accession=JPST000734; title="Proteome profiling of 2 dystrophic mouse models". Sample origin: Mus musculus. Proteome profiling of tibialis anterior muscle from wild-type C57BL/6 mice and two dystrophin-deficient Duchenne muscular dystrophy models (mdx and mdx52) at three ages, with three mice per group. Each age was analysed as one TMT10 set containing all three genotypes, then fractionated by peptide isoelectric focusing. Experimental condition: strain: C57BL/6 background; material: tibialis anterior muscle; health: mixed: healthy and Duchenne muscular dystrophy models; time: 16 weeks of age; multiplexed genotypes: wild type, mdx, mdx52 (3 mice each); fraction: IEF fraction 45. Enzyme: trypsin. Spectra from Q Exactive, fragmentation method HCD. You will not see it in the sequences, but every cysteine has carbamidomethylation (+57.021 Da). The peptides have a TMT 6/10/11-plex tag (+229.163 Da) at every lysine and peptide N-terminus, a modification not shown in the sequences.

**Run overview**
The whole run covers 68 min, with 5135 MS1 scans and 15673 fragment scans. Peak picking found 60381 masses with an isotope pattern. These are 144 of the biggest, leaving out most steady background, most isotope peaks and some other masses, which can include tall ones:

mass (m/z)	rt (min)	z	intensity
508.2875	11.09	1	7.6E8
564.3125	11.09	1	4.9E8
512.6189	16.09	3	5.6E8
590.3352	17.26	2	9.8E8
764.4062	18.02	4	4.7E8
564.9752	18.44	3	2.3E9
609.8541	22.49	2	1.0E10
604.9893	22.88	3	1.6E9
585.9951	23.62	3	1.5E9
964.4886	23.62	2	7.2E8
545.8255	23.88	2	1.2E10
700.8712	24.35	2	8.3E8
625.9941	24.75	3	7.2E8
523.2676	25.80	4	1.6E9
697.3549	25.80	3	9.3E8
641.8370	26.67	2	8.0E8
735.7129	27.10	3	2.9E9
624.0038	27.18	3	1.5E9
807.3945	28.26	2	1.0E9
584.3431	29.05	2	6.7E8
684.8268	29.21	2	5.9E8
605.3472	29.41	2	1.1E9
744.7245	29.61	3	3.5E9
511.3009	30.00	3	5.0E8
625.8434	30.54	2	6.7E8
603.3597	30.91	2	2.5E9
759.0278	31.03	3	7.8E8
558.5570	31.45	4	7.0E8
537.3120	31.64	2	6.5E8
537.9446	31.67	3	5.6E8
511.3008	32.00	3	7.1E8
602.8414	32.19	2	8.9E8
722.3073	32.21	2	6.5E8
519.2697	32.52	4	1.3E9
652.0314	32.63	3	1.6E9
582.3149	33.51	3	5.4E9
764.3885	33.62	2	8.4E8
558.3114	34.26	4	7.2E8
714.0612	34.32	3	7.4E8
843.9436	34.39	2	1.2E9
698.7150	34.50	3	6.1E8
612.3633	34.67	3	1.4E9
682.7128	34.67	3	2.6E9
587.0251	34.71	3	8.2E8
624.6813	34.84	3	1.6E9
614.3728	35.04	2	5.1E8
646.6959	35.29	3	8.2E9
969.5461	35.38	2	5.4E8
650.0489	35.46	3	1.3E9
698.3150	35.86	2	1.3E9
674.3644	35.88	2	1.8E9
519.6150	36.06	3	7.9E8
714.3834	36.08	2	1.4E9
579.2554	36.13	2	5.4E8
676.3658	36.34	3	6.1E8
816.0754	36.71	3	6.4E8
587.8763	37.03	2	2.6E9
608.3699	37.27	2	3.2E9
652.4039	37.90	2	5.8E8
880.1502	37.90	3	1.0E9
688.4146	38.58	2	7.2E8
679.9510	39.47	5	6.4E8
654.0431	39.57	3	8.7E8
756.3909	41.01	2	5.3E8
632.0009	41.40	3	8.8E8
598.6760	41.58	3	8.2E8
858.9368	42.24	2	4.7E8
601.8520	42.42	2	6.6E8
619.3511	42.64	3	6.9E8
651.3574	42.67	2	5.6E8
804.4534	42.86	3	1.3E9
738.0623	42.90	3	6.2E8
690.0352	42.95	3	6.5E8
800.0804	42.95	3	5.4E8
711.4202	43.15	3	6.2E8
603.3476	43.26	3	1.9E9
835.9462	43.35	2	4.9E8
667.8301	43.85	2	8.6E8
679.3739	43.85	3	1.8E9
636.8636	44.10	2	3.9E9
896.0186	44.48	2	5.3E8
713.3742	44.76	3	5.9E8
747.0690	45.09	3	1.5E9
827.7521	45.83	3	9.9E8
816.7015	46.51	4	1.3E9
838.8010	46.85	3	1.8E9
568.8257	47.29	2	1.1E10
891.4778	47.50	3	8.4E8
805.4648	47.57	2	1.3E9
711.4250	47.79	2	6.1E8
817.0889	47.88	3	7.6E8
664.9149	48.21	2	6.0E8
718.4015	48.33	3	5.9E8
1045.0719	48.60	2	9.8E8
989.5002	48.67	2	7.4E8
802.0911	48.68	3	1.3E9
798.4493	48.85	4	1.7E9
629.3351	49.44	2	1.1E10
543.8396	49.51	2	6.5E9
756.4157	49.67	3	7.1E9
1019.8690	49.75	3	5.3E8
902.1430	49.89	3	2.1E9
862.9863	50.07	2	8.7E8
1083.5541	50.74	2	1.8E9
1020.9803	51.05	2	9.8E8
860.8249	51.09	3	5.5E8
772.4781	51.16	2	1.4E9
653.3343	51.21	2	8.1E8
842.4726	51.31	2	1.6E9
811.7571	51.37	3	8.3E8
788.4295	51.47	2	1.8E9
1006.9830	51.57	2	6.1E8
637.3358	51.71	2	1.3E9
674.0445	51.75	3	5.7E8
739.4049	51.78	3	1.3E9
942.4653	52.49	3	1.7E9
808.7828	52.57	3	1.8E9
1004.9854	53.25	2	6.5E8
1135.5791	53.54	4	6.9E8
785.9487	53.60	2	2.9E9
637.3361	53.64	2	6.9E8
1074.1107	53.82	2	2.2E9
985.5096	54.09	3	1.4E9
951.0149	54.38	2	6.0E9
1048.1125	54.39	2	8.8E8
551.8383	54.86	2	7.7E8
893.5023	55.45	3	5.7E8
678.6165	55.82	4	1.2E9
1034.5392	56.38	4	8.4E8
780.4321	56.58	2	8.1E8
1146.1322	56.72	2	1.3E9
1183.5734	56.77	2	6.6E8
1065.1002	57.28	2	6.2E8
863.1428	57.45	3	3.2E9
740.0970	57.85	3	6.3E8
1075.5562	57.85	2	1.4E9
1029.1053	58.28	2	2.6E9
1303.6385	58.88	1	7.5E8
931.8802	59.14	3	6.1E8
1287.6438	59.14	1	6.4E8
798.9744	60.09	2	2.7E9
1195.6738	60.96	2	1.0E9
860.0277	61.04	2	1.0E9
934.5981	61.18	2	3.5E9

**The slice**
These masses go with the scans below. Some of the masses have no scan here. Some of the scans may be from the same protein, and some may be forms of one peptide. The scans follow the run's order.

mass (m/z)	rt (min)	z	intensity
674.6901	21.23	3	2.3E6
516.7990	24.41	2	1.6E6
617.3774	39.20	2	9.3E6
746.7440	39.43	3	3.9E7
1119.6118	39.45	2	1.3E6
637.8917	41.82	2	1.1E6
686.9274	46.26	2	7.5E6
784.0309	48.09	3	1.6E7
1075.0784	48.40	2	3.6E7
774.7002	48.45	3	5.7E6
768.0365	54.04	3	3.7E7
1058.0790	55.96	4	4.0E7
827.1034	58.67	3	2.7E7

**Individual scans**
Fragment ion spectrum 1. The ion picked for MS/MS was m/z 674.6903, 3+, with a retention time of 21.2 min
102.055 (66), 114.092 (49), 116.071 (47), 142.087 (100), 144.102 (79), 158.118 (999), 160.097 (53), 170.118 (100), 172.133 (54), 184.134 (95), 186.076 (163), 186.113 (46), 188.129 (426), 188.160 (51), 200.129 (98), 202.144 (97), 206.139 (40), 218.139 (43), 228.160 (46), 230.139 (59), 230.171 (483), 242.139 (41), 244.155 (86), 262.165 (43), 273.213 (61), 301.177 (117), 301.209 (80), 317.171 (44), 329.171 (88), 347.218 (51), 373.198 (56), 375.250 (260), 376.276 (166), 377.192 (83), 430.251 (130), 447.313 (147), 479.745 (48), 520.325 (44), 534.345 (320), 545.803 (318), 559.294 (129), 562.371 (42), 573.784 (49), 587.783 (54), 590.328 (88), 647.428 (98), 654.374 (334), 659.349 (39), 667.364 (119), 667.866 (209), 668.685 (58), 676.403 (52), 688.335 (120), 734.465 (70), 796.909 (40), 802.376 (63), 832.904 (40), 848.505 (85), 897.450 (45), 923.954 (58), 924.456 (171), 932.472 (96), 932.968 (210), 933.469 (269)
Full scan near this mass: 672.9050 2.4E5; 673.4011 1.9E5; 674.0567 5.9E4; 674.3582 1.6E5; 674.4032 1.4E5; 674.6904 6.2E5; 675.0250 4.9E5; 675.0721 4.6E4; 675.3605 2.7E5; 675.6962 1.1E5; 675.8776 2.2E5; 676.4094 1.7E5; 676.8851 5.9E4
Best candidate: AEEENRSENSLSAK (confidence 0.99)
Source protein: GRB10-interacting GYF protein 2 (Gigyf2, Q6Y7W8)
What each peak is:
cleaved tag: 230.171
y3: 534.345
y10++: 667.866
y1: 376.276
y2: 447.313
b2: 430.251
b3: 559.294
b4: 688.335
y4: 647.428
y6: 848.505
b1: 301.209
y5: 734.465
imm E: 102.055
b5: 802.376
a1: 273.213
parent-H2O+++: 668.685
b8++: 587.783
b6++: 479.745
y12++: 796.909
y10-NH3++: 659.349

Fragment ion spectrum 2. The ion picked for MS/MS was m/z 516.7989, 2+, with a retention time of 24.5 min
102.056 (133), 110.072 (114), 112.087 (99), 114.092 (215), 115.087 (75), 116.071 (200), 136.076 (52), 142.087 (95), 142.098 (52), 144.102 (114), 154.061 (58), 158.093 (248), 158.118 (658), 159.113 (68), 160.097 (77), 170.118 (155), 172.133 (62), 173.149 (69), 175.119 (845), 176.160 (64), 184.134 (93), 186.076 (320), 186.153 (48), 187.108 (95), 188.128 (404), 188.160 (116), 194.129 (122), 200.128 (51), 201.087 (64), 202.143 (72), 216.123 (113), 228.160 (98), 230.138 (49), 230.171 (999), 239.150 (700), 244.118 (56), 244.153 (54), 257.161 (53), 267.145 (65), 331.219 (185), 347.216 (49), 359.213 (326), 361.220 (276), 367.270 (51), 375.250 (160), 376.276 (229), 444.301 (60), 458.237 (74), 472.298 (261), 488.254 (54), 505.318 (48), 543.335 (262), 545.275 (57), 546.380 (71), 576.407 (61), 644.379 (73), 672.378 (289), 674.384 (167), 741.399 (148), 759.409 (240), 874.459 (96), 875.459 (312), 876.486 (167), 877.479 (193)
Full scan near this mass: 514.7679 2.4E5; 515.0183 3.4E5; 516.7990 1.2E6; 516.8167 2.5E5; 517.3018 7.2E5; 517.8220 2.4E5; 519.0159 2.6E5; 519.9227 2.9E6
Best candidate: EIAESVR (confidence 0.50) / ELAESVR (confidence 0.50)
The I/L forms fit the peaks equally well.
Source protein: IgE-binding protein (Iap, P03975)
What each peak is (best match):
cleaved tag: 230.171
y1: 175.119
b1: 359.213
b4: 672.378
y3: 361.220
b3: 543.335
b2: 472.298
y1-NH3: 158.093
b5: 759.409
a1: 331.219
y6: 674.384
b5-H2O: 741.399
imm E: 102.056
imm R-NH3: 112.087
a4: 644.379
a2: 444.301
y2-NH3: 257.161

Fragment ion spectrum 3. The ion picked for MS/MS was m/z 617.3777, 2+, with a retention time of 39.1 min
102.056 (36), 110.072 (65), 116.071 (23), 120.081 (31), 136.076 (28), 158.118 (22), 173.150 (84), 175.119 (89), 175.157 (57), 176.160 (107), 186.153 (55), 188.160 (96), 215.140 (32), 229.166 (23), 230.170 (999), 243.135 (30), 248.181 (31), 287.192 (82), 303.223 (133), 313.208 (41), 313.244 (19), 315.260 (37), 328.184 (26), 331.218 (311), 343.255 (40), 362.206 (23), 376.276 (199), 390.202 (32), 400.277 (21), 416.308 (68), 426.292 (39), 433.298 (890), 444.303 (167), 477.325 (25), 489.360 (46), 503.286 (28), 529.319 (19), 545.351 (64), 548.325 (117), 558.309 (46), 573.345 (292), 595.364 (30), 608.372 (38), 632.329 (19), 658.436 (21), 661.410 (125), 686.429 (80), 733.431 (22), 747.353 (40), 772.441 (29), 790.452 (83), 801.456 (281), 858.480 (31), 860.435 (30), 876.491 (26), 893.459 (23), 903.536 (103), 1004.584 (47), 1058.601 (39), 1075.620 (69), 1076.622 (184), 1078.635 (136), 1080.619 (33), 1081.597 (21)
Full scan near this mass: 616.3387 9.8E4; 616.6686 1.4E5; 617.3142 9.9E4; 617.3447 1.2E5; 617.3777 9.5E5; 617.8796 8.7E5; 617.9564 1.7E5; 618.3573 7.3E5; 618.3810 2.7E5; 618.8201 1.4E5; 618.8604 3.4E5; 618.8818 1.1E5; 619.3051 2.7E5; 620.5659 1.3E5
Best candidate: TIELDGK (confidence 0.90) / TLEIDGK (confidence 0.05)
The I/L forms fit the peaks equally well.
Source protein: Ras-related protein Rab-8A (Rab8a, P55258) (or a close relative)
What each peak is (best match):
cleaved tag: 230.170
y2: 433.298
b1: 331.218
b3: 573.345
b5: 801.456
y1: 376.276
b2: 444.303
a1: 303.223
y4: 661.410
y3: 548.325
y6: 903.536
y5: 790.452
b4: 686.429
a2: 416.308
a3: 545.351
b2-H2O: 426.292
parent-H2O++: 608.372
imm E: 102.056
int(IE-CO): 215.140
b6: 858.480
int(IE): 243.135
y5-H2O: 772.441
a4: 658.436

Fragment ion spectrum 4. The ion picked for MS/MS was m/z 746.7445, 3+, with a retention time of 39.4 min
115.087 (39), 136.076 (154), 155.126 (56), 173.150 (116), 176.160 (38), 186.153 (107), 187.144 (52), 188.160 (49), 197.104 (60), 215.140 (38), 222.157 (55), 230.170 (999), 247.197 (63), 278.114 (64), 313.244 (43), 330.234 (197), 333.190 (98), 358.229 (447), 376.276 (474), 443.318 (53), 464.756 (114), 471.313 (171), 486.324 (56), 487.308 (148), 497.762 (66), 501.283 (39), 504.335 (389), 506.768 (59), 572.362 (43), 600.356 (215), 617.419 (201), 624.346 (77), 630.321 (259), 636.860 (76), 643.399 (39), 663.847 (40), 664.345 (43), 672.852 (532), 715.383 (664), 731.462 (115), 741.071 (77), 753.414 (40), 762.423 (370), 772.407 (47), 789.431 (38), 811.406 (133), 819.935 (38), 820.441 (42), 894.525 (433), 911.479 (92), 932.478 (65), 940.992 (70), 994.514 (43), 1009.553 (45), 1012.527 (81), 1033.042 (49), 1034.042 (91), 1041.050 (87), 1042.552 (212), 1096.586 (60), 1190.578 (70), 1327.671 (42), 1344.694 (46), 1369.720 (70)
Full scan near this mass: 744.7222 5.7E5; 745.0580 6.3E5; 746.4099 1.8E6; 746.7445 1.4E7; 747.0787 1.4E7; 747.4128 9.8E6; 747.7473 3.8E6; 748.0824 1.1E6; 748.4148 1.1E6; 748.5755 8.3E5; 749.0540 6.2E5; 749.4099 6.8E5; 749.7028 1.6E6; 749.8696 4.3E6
Best candidate: QLEDGRTLSDYNIQK (confidence 0.99)
Source protein: Ubiquitin-ribosomal protein eS31 fusion protein (Rps27a, P62983) (or a close relative)
What each peak is:
cleaved tag: 230.170
b4: 715.383
b10++: 672.852
y1: 376.276
b1: 358.229
y5: 894.525
y2: 504.335
y11++: 762.423
b3: 600.356
y3: 617.419
a1: 330.234
b2: 471.313
imm Y: 136.076
y2-NH3: 487.308
b12++: 811.406
y4: 731.462
b6++: 464.756
b6-NH3: 911.479
b7-NH3: 1012.527
parent-NH3+++: 741.071
y14++: 940.992
y14-NH3++: 932.478
int(YN): 278.114
y7: 1096.586
b7-NH3++: 506.768
y2-H2O: 486.324
a2: 443.318
int(TL-CO): 187.144
b5: 772.407
b10: 1344.694
y6: 1009.553
b10-NH3++: 664.345
a3: 572.362
y12++ isotope: 820.441
b10-NH3: 1327.671
b10-H2O++: 663.847
y11-H2O++: 753.414
y12++: 819.935
int(TL): 215.140

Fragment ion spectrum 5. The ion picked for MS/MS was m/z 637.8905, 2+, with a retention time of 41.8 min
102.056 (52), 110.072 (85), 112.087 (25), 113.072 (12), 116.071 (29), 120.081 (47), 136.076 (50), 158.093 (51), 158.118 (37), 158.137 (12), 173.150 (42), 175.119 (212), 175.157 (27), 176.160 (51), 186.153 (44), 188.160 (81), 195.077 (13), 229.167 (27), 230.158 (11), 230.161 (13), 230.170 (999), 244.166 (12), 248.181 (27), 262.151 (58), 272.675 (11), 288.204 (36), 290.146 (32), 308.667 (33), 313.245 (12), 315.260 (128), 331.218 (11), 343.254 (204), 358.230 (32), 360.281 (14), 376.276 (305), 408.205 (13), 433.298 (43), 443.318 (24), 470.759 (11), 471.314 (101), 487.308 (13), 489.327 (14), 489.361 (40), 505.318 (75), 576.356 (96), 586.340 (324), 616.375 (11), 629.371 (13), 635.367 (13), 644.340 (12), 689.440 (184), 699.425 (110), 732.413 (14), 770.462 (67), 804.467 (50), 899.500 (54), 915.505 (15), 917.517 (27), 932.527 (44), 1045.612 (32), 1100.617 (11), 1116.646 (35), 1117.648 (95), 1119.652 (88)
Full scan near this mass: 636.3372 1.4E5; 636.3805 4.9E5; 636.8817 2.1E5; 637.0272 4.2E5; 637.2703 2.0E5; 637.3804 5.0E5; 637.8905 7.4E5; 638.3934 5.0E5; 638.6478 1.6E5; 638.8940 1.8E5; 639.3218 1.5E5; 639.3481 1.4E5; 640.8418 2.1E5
Best candidate: LQDLAEK (confidence 0.55) / LDQLAEK (confidence 0.15) / anything else (confidence 0.30)
Two adjacent residues could be the other way round.
What each peak is (best match):
cleaved tag: 230.170
b3: 586.340
y1: 376.276
b1: 343.254
y4: 689.440
a1: 315.260
b4: 699.425
b2: 471.314
y3: 576.356
y2: 505.318
b5: 770.462
b6: 899.500
imm E: 102.056
y5: 804.467
y6: 932.527
a2: 443.318
y6-NH3: 915.505
y2-H2O: 487.308
parent-NH3++: 629.371

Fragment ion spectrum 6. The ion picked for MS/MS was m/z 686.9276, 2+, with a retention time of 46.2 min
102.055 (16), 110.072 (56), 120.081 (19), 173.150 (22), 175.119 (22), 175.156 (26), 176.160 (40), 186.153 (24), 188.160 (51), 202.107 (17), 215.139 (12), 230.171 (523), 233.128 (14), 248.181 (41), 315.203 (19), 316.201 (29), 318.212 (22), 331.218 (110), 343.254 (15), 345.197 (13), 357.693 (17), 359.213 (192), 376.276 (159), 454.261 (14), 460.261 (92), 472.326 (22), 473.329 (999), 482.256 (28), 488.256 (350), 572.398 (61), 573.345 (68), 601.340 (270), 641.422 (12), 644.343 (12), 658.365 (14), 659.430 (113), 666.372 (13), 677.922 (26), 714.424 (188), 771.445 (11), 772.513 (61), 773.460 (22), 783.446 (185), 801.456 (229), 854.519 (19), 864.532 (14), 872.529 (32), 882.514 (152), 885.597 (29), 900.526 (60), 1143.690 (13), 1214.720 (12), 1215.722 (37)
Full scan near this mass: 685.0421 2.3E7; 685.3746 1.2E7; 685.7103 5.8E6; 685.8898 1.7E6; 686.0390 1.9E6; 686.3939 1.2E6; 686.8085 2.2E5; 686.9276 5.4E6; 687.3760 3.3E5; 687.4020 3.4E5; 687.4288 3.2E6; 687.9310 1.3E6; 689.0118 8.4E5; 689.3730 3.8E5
Best candidate: EELLSVPK (confidence 0.99)
Source protein: Interferon-induced very large GTPase 1 (Gvin1, Q80SU7)
What each peak is:
y2: 473.329
cleaved tag: 230.171
b2: 488.256
b3: 601.340
b5: 801.456
b1: 359.213
b4: 714.424
b5-H2O: 783.446
y1: 376.276
b6-H2O: 882.514
y4: 659.430
a1: 331.218
a2: 460.261
a3: 573.345
y5: 772.513
y3: 572.398
b6: 900.526
a6: 872.529
y6: 885.597
parent-H2O++: 677.922
a5: 773.460
imm E: 102.055
y4-H2O: 641.422

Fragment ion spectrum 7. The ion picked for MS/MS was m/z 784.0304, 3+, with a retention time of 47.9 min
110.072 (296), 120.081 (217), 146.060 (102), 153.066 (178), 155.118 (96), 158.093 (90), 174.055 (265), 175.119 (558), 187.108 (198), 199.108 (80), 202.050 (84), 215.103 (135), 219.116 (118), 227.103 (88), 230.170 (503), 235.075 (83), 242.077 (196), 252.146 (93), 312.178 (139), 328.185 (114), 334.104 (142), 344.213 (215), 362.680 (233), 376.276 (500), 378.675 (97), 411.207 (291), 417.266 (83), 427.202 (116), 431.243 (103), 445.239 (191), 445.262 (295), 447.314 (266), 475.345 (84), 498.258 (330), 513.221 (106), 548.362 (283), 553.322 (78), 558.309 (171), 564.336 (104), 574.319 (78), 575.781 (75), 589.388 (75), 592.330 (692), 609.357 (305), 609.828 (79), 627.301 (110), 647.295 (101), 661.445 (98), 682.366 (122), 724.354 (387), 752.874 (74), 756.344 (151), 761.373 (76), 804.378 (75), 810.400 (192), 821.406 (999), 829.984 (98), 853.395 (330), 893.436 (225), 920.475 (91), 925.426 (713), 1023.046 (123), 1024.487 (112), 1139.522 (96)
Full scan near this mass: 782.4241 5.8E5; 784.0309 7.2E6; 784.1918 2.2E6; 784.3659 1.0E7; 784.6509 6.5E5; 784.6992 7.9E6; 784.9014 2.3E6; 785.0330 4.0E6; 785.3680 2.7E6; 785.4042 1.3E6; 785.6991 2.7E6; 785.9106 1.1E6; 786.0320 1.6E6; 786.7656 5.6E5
Best candidate: NTFW[Dioxidation]DVDGSM[Oxidation]VPPEWHR (confidence 0.90)
Source protein: NADH dehydrogenase [ubiquinone] 1 alpha subcomplex subunit 12 (Ndufa12, Q7TMF3)
What each peak is:
y6: 821.406
b5: 925.426
b3: 592.330
y1: 175.119
cleaved tag: 230.170
y5: 724.354
y3: 498.258
imm H: 110.072
b2: 445.262
y6++: 411.207
y5++: 362.680
imm F: 120.081
b1: 344.213
int(DV-CO): 187.108
b4: 810.400
int(W[Dioxidation]D): 334.104
y2: 312.178
int(DV): 215.103
b6: 1024.487
y4: 627.301
a3: 564.336
int(PPEWH): 647.295
b7: 1139.522
y7: 920.475
y1-NH3: 158.093
int(PE): 227.103
int(SM[Oxidation]): 235.075
a2: 417.266
int(PE-CO): 199.108
b3-H2O: 574.319
y6-NH3: 804.378

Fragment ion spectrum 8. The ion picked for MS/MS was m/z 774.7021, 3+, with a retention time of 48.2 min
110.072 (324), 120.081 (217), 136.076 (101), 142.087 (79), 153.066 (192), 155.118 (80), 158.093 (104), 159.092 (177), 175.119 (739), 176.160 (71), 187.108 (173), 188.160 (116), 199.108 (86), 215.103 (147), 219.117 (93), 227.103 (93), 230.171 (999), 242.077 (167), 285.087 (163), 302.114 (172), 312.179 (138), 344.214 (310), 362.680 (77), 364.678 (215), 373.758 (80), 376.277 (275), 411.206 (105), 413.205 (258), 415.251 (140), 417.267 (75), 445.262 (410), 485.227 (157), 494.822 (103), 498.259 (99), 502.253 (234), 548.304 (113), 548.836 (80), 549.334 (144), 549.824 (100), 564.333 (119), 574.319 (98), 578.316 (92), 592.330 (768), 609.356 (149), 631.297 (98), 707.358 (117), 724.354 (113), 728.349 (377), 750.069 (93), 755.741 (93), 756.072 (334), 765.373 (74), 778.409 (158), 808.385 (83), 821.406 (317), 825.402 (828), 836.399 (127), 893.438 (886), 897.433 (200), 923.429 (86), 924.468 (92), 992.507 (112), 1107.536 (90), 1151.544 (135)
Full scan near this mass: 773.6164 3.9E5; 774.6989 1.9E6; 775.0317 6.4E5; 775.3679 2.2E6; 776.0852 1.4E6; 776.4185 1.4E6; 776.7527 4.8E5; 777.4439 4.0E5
Relative to scan 7, the neutral mass is about 27.98 Da lighter. The peaks in common include scan 7's b1, b2, b3, y1 and y2.
Best candidate: NTFWDVDGSM[Oxidation]VPPEW[Trp->Kynurenin]HR (confidence 0.90)
Source protein: NADH dehydrogenase [ubiquinone] 1 alpha subcomplex subunit 12 (Ndufa12, Q7TMF3)
What each peak is:
cleaved tag: 230.171
b5: 893.438
y6: 825.402
b3: 592.330
y1: 175.119
b2: 445.262
y5: 728.349
imm H: 110.072
b1: 344.214
y6++: 413.205
y3: 502.253
imm F: 120.081
y5++: 364.678
imm W: 159.092
int(DV-CO): 187.108
int(WD): 302.114
b4: 778.409
y3-NH3: 485.227
int(DV): 215.103
y2: 312.179
a3: 564.333
b6: 992.507
y1-NH3: 158.093
y4: 631.297
b3-H2O: 574.319
int(PE): 227.103
y7: 924.468
b7: 1107.536
int(PE-CO): 199.108
a2: 417.267

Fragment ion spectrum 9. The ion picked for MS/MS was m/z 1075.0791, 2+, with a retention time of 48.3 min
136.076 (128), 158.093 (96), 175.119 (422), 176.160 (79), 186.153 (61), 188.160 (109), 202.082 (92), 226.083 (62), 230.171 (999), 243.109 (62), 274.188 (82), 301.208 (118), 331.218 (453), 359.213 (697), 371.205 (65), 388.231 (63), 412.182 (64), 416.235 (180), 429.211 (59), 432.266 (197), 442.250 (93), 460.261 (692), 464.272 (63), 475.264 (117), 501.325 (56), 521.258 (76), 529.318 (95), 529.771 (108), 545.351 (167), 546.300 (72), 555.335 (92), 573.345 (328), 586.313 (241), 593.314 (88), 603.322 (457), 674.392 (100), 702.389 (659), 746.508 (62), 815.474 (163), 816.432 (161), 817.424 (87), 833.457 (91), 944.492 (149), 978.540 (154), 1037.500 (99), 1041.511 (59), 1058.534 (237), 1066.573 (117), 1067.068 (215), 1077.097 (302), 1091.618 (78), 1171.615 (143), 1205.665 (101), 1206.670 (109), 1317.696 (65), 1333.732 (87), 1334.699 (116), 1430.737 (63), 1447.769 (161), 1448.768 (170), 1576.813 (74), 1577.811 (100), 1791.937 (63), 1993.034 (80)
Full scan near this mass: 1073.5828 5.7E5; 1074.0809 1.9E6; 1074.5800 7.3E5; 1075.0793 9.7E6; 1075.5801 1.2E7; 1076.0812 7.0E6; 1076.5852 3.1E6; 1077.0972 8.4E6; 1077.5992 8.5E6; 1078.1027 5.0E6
Best candidate: ETLENQNLYLVGASNVR (confidence 0.99)
Source protein: Anoctamin-10 (Ano10, Q8BH79)
What each peak is:
cleaved tag: 230.171
b1: 359.213
b2: 460.261
b4: 702.389
y6: 603.322
a1: 331.218
y1: 175.119
b3: 573.345
b7: 1058.534
parent-NH3++ isotope: 1067.068
a2: 432.266
b10 isotope: 1448.768
a3: 545.351
y8: 815.474
b10: 1447.769
b5: 816.432
y9: 978.540
b6: 944.492
b8: 1171.615
imm Y: 136.076
y4: 475.264
parent-NH3++: 1066.573
y11 isotope: 1206.670
y11: 1205.665
a4: 674.392
y14 isotope: 1577.811
y1-NH3: 158.093
b2-H2O: 442.250
b3-H2O: 555.335
int(SN): 202.082
y12: 1333.732
y2: 274.188
y10: 1091.618
y14: 1576.813
y5: 546.300
y3-NH3: 371.205
y3: 388.231
b10-NH3: 1430.737
int(NQ): 243.109
b7-NH3: 1041.511

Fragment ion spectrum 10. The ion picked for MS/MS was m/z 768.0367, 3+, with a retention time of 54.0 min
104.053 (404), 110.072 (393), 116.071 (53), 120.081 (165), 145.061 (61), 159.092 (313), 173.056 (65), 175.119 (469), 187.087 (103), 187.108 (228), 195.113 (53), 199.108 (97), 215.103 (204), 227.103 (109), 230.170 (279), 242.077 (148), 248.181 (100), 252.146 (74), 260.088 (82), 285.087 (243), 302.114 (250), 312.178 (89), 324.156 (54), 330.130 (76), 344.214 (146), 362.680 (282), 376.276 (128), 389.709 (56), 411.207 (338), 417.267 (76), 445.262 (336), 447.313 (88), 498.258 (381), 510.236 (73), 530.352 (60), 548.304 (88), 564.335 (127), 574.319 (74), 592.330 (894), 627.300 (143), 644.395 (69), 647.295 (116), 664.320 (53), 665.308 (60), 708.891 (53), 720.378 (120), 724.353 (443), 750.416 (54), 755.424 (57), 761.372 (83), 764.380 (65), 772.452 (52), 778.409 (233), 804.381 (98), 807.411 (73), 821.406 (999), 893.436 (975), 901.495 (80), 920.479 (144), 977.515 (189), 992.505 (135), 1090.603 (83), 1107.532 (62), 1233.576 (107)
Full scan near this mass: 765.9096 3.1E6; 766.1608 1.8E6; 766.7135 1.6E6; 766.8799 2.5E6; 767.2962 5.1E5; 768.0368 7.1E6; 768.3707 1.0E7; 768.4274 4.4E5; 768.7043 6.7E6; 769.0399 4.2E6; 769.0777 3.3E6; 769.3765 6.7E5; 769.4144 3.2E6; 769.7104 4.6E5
Against scan 8, the neutral mass is about 20.00 Da lighter. Recurring here: that scan's b2, b3, b4, b5, b6, b7, y1 and y2.
Best candidate: NTFWDVDGSMVPPEWHR (confidence 0.99)
Source protein: NADH dehydrogenase [ubiquinone] 1 alpha subcomplex subunit 12 (Ndufa12, Q7TMF3)
What each peak is:
y6: 821.406
b5: 893.436
b3: 592.330
y1: 175.119
y5: 724.353
imm M: 104.053
imm H: 110.072
y3: 498.258
y6++: 411.207
b2: 445.262
imm W: 159.092
y5++: 362.680
cleaved tag: 230.170
int(WD): 302.114
b4: 778.409
int(DV-CO): 187.108
int(DV): 215.103
imm F: 120.081
int(DGS-H2O): 242.077
b1: 344.214
y7: 920.479
y4: 627.300
b6: 992.505
a3: 564.335
y11-NH3++: 647.295
int(PE): 227.103
b9-H2O: 1233.576
y6-NH3: 804.381
int(PE-CO): 199.108
y2: 312.178
int(DGS): 260.088
int(DVD): 330.130
a2: 417.267
b3-H2O: 574.319
int(PPEW): 510.236
int(DG): 173.056
b7: 1107.532
int(GS): 145.061
int(PPE): 324.156
a4: 750.416
int(PP): 195.113

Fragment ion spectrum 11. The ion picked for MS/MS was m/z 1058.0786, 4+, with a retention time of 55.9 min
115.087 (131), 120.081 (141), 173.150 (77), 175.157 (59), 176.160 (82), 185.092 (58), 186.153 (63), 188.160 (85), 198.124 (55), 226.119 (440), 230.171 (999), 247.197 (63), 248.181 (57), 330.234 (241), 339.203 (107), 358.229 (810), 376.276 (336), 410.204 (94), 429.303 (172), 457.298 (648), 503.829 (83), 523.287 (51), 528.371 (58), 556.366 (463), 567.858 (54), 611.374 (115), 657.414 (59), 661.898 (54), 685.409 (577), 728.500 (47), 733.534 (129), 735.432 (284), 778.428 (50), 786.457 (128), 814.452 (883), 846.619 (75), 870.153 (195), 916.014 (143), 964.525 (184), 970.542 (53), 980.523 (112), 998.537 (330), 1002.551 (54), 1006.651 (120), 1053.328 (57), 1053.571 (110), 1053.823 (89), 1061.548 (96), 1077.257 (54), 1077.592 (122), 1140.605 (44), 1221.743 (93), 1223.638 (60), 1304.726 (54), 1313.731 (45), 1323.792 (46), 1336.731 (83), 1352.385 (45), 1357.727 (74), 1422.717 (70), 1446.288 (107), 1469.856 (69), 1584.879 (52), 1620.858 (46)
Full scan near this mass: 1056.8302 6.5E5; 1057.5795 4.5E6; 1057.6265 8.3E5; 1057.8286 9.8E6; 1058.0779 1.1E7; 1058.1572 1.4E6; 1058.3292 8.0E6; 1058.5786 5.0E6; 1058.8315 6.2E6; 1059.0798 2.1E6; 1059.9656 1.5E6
Best candidate: QVVEEPSPQLPADKFSADFVDFTSQCLKK selected as M+2 (confidence 0.99)
Source protein: Dual specificity mitogen-activated protein kinase kinase 6 (Map2k6, P70236)
What each peak is:
cleaved tag: 230.171
b5: 814.452
b1: 358.229
b2: 457.298
b4: 685.409
b3: 556.366
int(PQ): 226.119
y1: 376.276
b7: 998.537
y8++: 735.432
a1: 330.234
y16+++: 870.153
y19+++: 964.525
a2: 429.303
y11++: 916.014
imm F: 120.081
y2: 733.534
a5: 786.457
y22+++ isotope: 1077.592
y4: 1006.651
y6++: 611.374
b7-H2O: 980.523
parent-NH3++++ isotope: 1053.571
int(PQL): 339.203
y19++: 1446.288
int(PSPQ): 410.204
y6: 1221.743
parent-NH3++++ 2nd isotope: 1053.823
b10: 1336.731
y4++: 503.829
y3: 846.619
y8: 1469.856
b9: 1223.638
a4: 657.414
int(PS): 185.092
a3: 528.371
parent-NH3++++: 1053.328
int(PQ-CO): 198.124
y7++: 661.898
y5++: 567.858
y22+++: 1077.257
y16++: 1304.726
a7: 970.542
y9: 1584.879
int(PSPQL): 523.287

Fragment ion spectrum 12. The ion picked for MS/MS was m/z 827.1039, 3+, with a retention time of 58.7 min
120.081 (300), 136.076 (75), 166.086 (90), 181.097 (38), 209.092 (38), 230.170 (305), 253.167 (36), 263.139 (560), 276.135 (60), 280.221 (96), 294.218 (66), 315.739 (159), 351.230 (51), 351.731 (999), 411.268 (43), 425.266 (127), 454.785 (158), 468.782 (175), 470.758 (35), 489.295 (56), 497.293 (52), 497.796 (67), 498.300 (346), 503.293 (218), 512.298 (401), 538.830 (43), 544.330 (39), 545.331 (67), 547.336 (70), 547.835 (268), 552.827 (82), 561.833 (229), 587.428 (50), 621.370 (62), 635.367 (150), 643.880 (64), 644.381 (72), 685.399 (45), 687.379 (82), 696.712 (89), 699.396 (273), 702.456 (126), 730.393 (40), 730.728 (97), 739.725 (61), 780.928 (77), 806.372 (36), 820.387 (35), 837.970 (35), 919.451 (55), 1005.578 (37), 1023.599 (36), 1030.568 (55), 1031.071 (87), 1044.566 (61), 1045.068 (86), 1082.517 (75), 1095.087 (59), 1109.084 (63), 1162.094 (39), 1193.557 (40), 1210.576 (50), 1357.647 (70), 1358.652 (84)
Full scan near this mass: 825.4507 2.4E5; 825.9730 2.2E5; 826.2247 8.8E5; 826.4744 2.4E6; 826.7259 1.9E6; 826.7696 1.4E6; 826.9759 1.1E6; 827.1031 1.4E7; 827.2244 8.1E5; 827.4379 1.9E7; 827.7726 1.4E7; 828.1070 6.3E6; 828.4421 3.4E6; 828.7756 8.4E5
Best candidate: KDFSSVFQYLREEEPF (confidence 0.99)
Source protein: 3-hydroxyisobutyrate dehydrogenase, mitochondrial (Hibadh, Q99L13)
What each peak is:
b2++: 351.731
y2: 263.139
b5++: 512.298
cleaved tag: 230.170
imm F: 120.081
b8++: 699.396
b6++: 561.833
b5-H2O++: 503.293
b4++: 468.782
b7++: 635.367
b3++: 425.266
b2: 702.456
y1: 166.086
b13++ isotope: 1045.068
y10 isotope: 1358.652
b6-H2O++: 552.827
b9++: 780.928
imm Y: 136.076
y8: 1082.517
y10: 1357.647
b1++: 294.218
b14++: 1109.084
b13++: 1044.566
int(FQ): 276.135
y7: 919.451
b1: 587.428
y9: 1210.576
y9-NH3: 1193.557
b5-H2O: 1005.578
y6: 806.372

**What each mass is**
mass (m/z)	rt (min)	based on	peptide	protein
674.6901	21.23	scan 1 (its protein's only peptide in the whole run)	AEEENRSENSLSAK	Gigyf2 (rests on one peptide)
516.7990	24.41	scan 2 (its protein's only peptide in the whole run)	EIAESVR (I or L uncertain)	Iap (rests on one peptide)
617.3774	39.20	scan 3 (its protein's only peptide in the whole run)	TIELDGK	Rab8a (or a close relative) (rests on one peptide)
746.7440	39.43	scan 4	QLEDGRTLSDYNIQK	Rps27a (or a close relative)
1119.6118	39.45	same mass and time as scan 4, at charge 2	QLEDGRTLSDYNIQK	Rps27a (or a close relative)
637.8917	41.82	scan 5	LQDLAEK (uncertain)	-
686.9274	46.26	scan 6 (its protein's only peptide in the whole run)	EELLSVPK	Gvin1 (rests on one peptide)
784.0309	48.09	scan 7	NTFW[Dioxidation]DVDGSM[Oxidation]VPPEWHR	Ndufa12
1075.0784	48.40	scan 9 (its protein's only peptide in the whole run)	ETLENQNLYLVGASNVR	Ano10 (rests on one peptide)
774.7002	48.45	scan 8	NTFWDVDGSM[Oxidation]VPPEW[Trp->Kynurenin]HR	Ndufa12
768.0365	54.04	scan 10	NTFWDVDGSMVPPEWHR	Ndufa12
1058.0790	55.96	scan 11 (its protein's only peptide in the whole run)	QVVEEPSPQLPADKFSADFVDFTSQCLKK selected as M+2	Map2k6 (rests on one peptide)
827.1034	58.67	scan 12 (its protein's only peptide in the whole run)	KDFSSVFQYLREEEPF	Hibadh (rests on one peptide)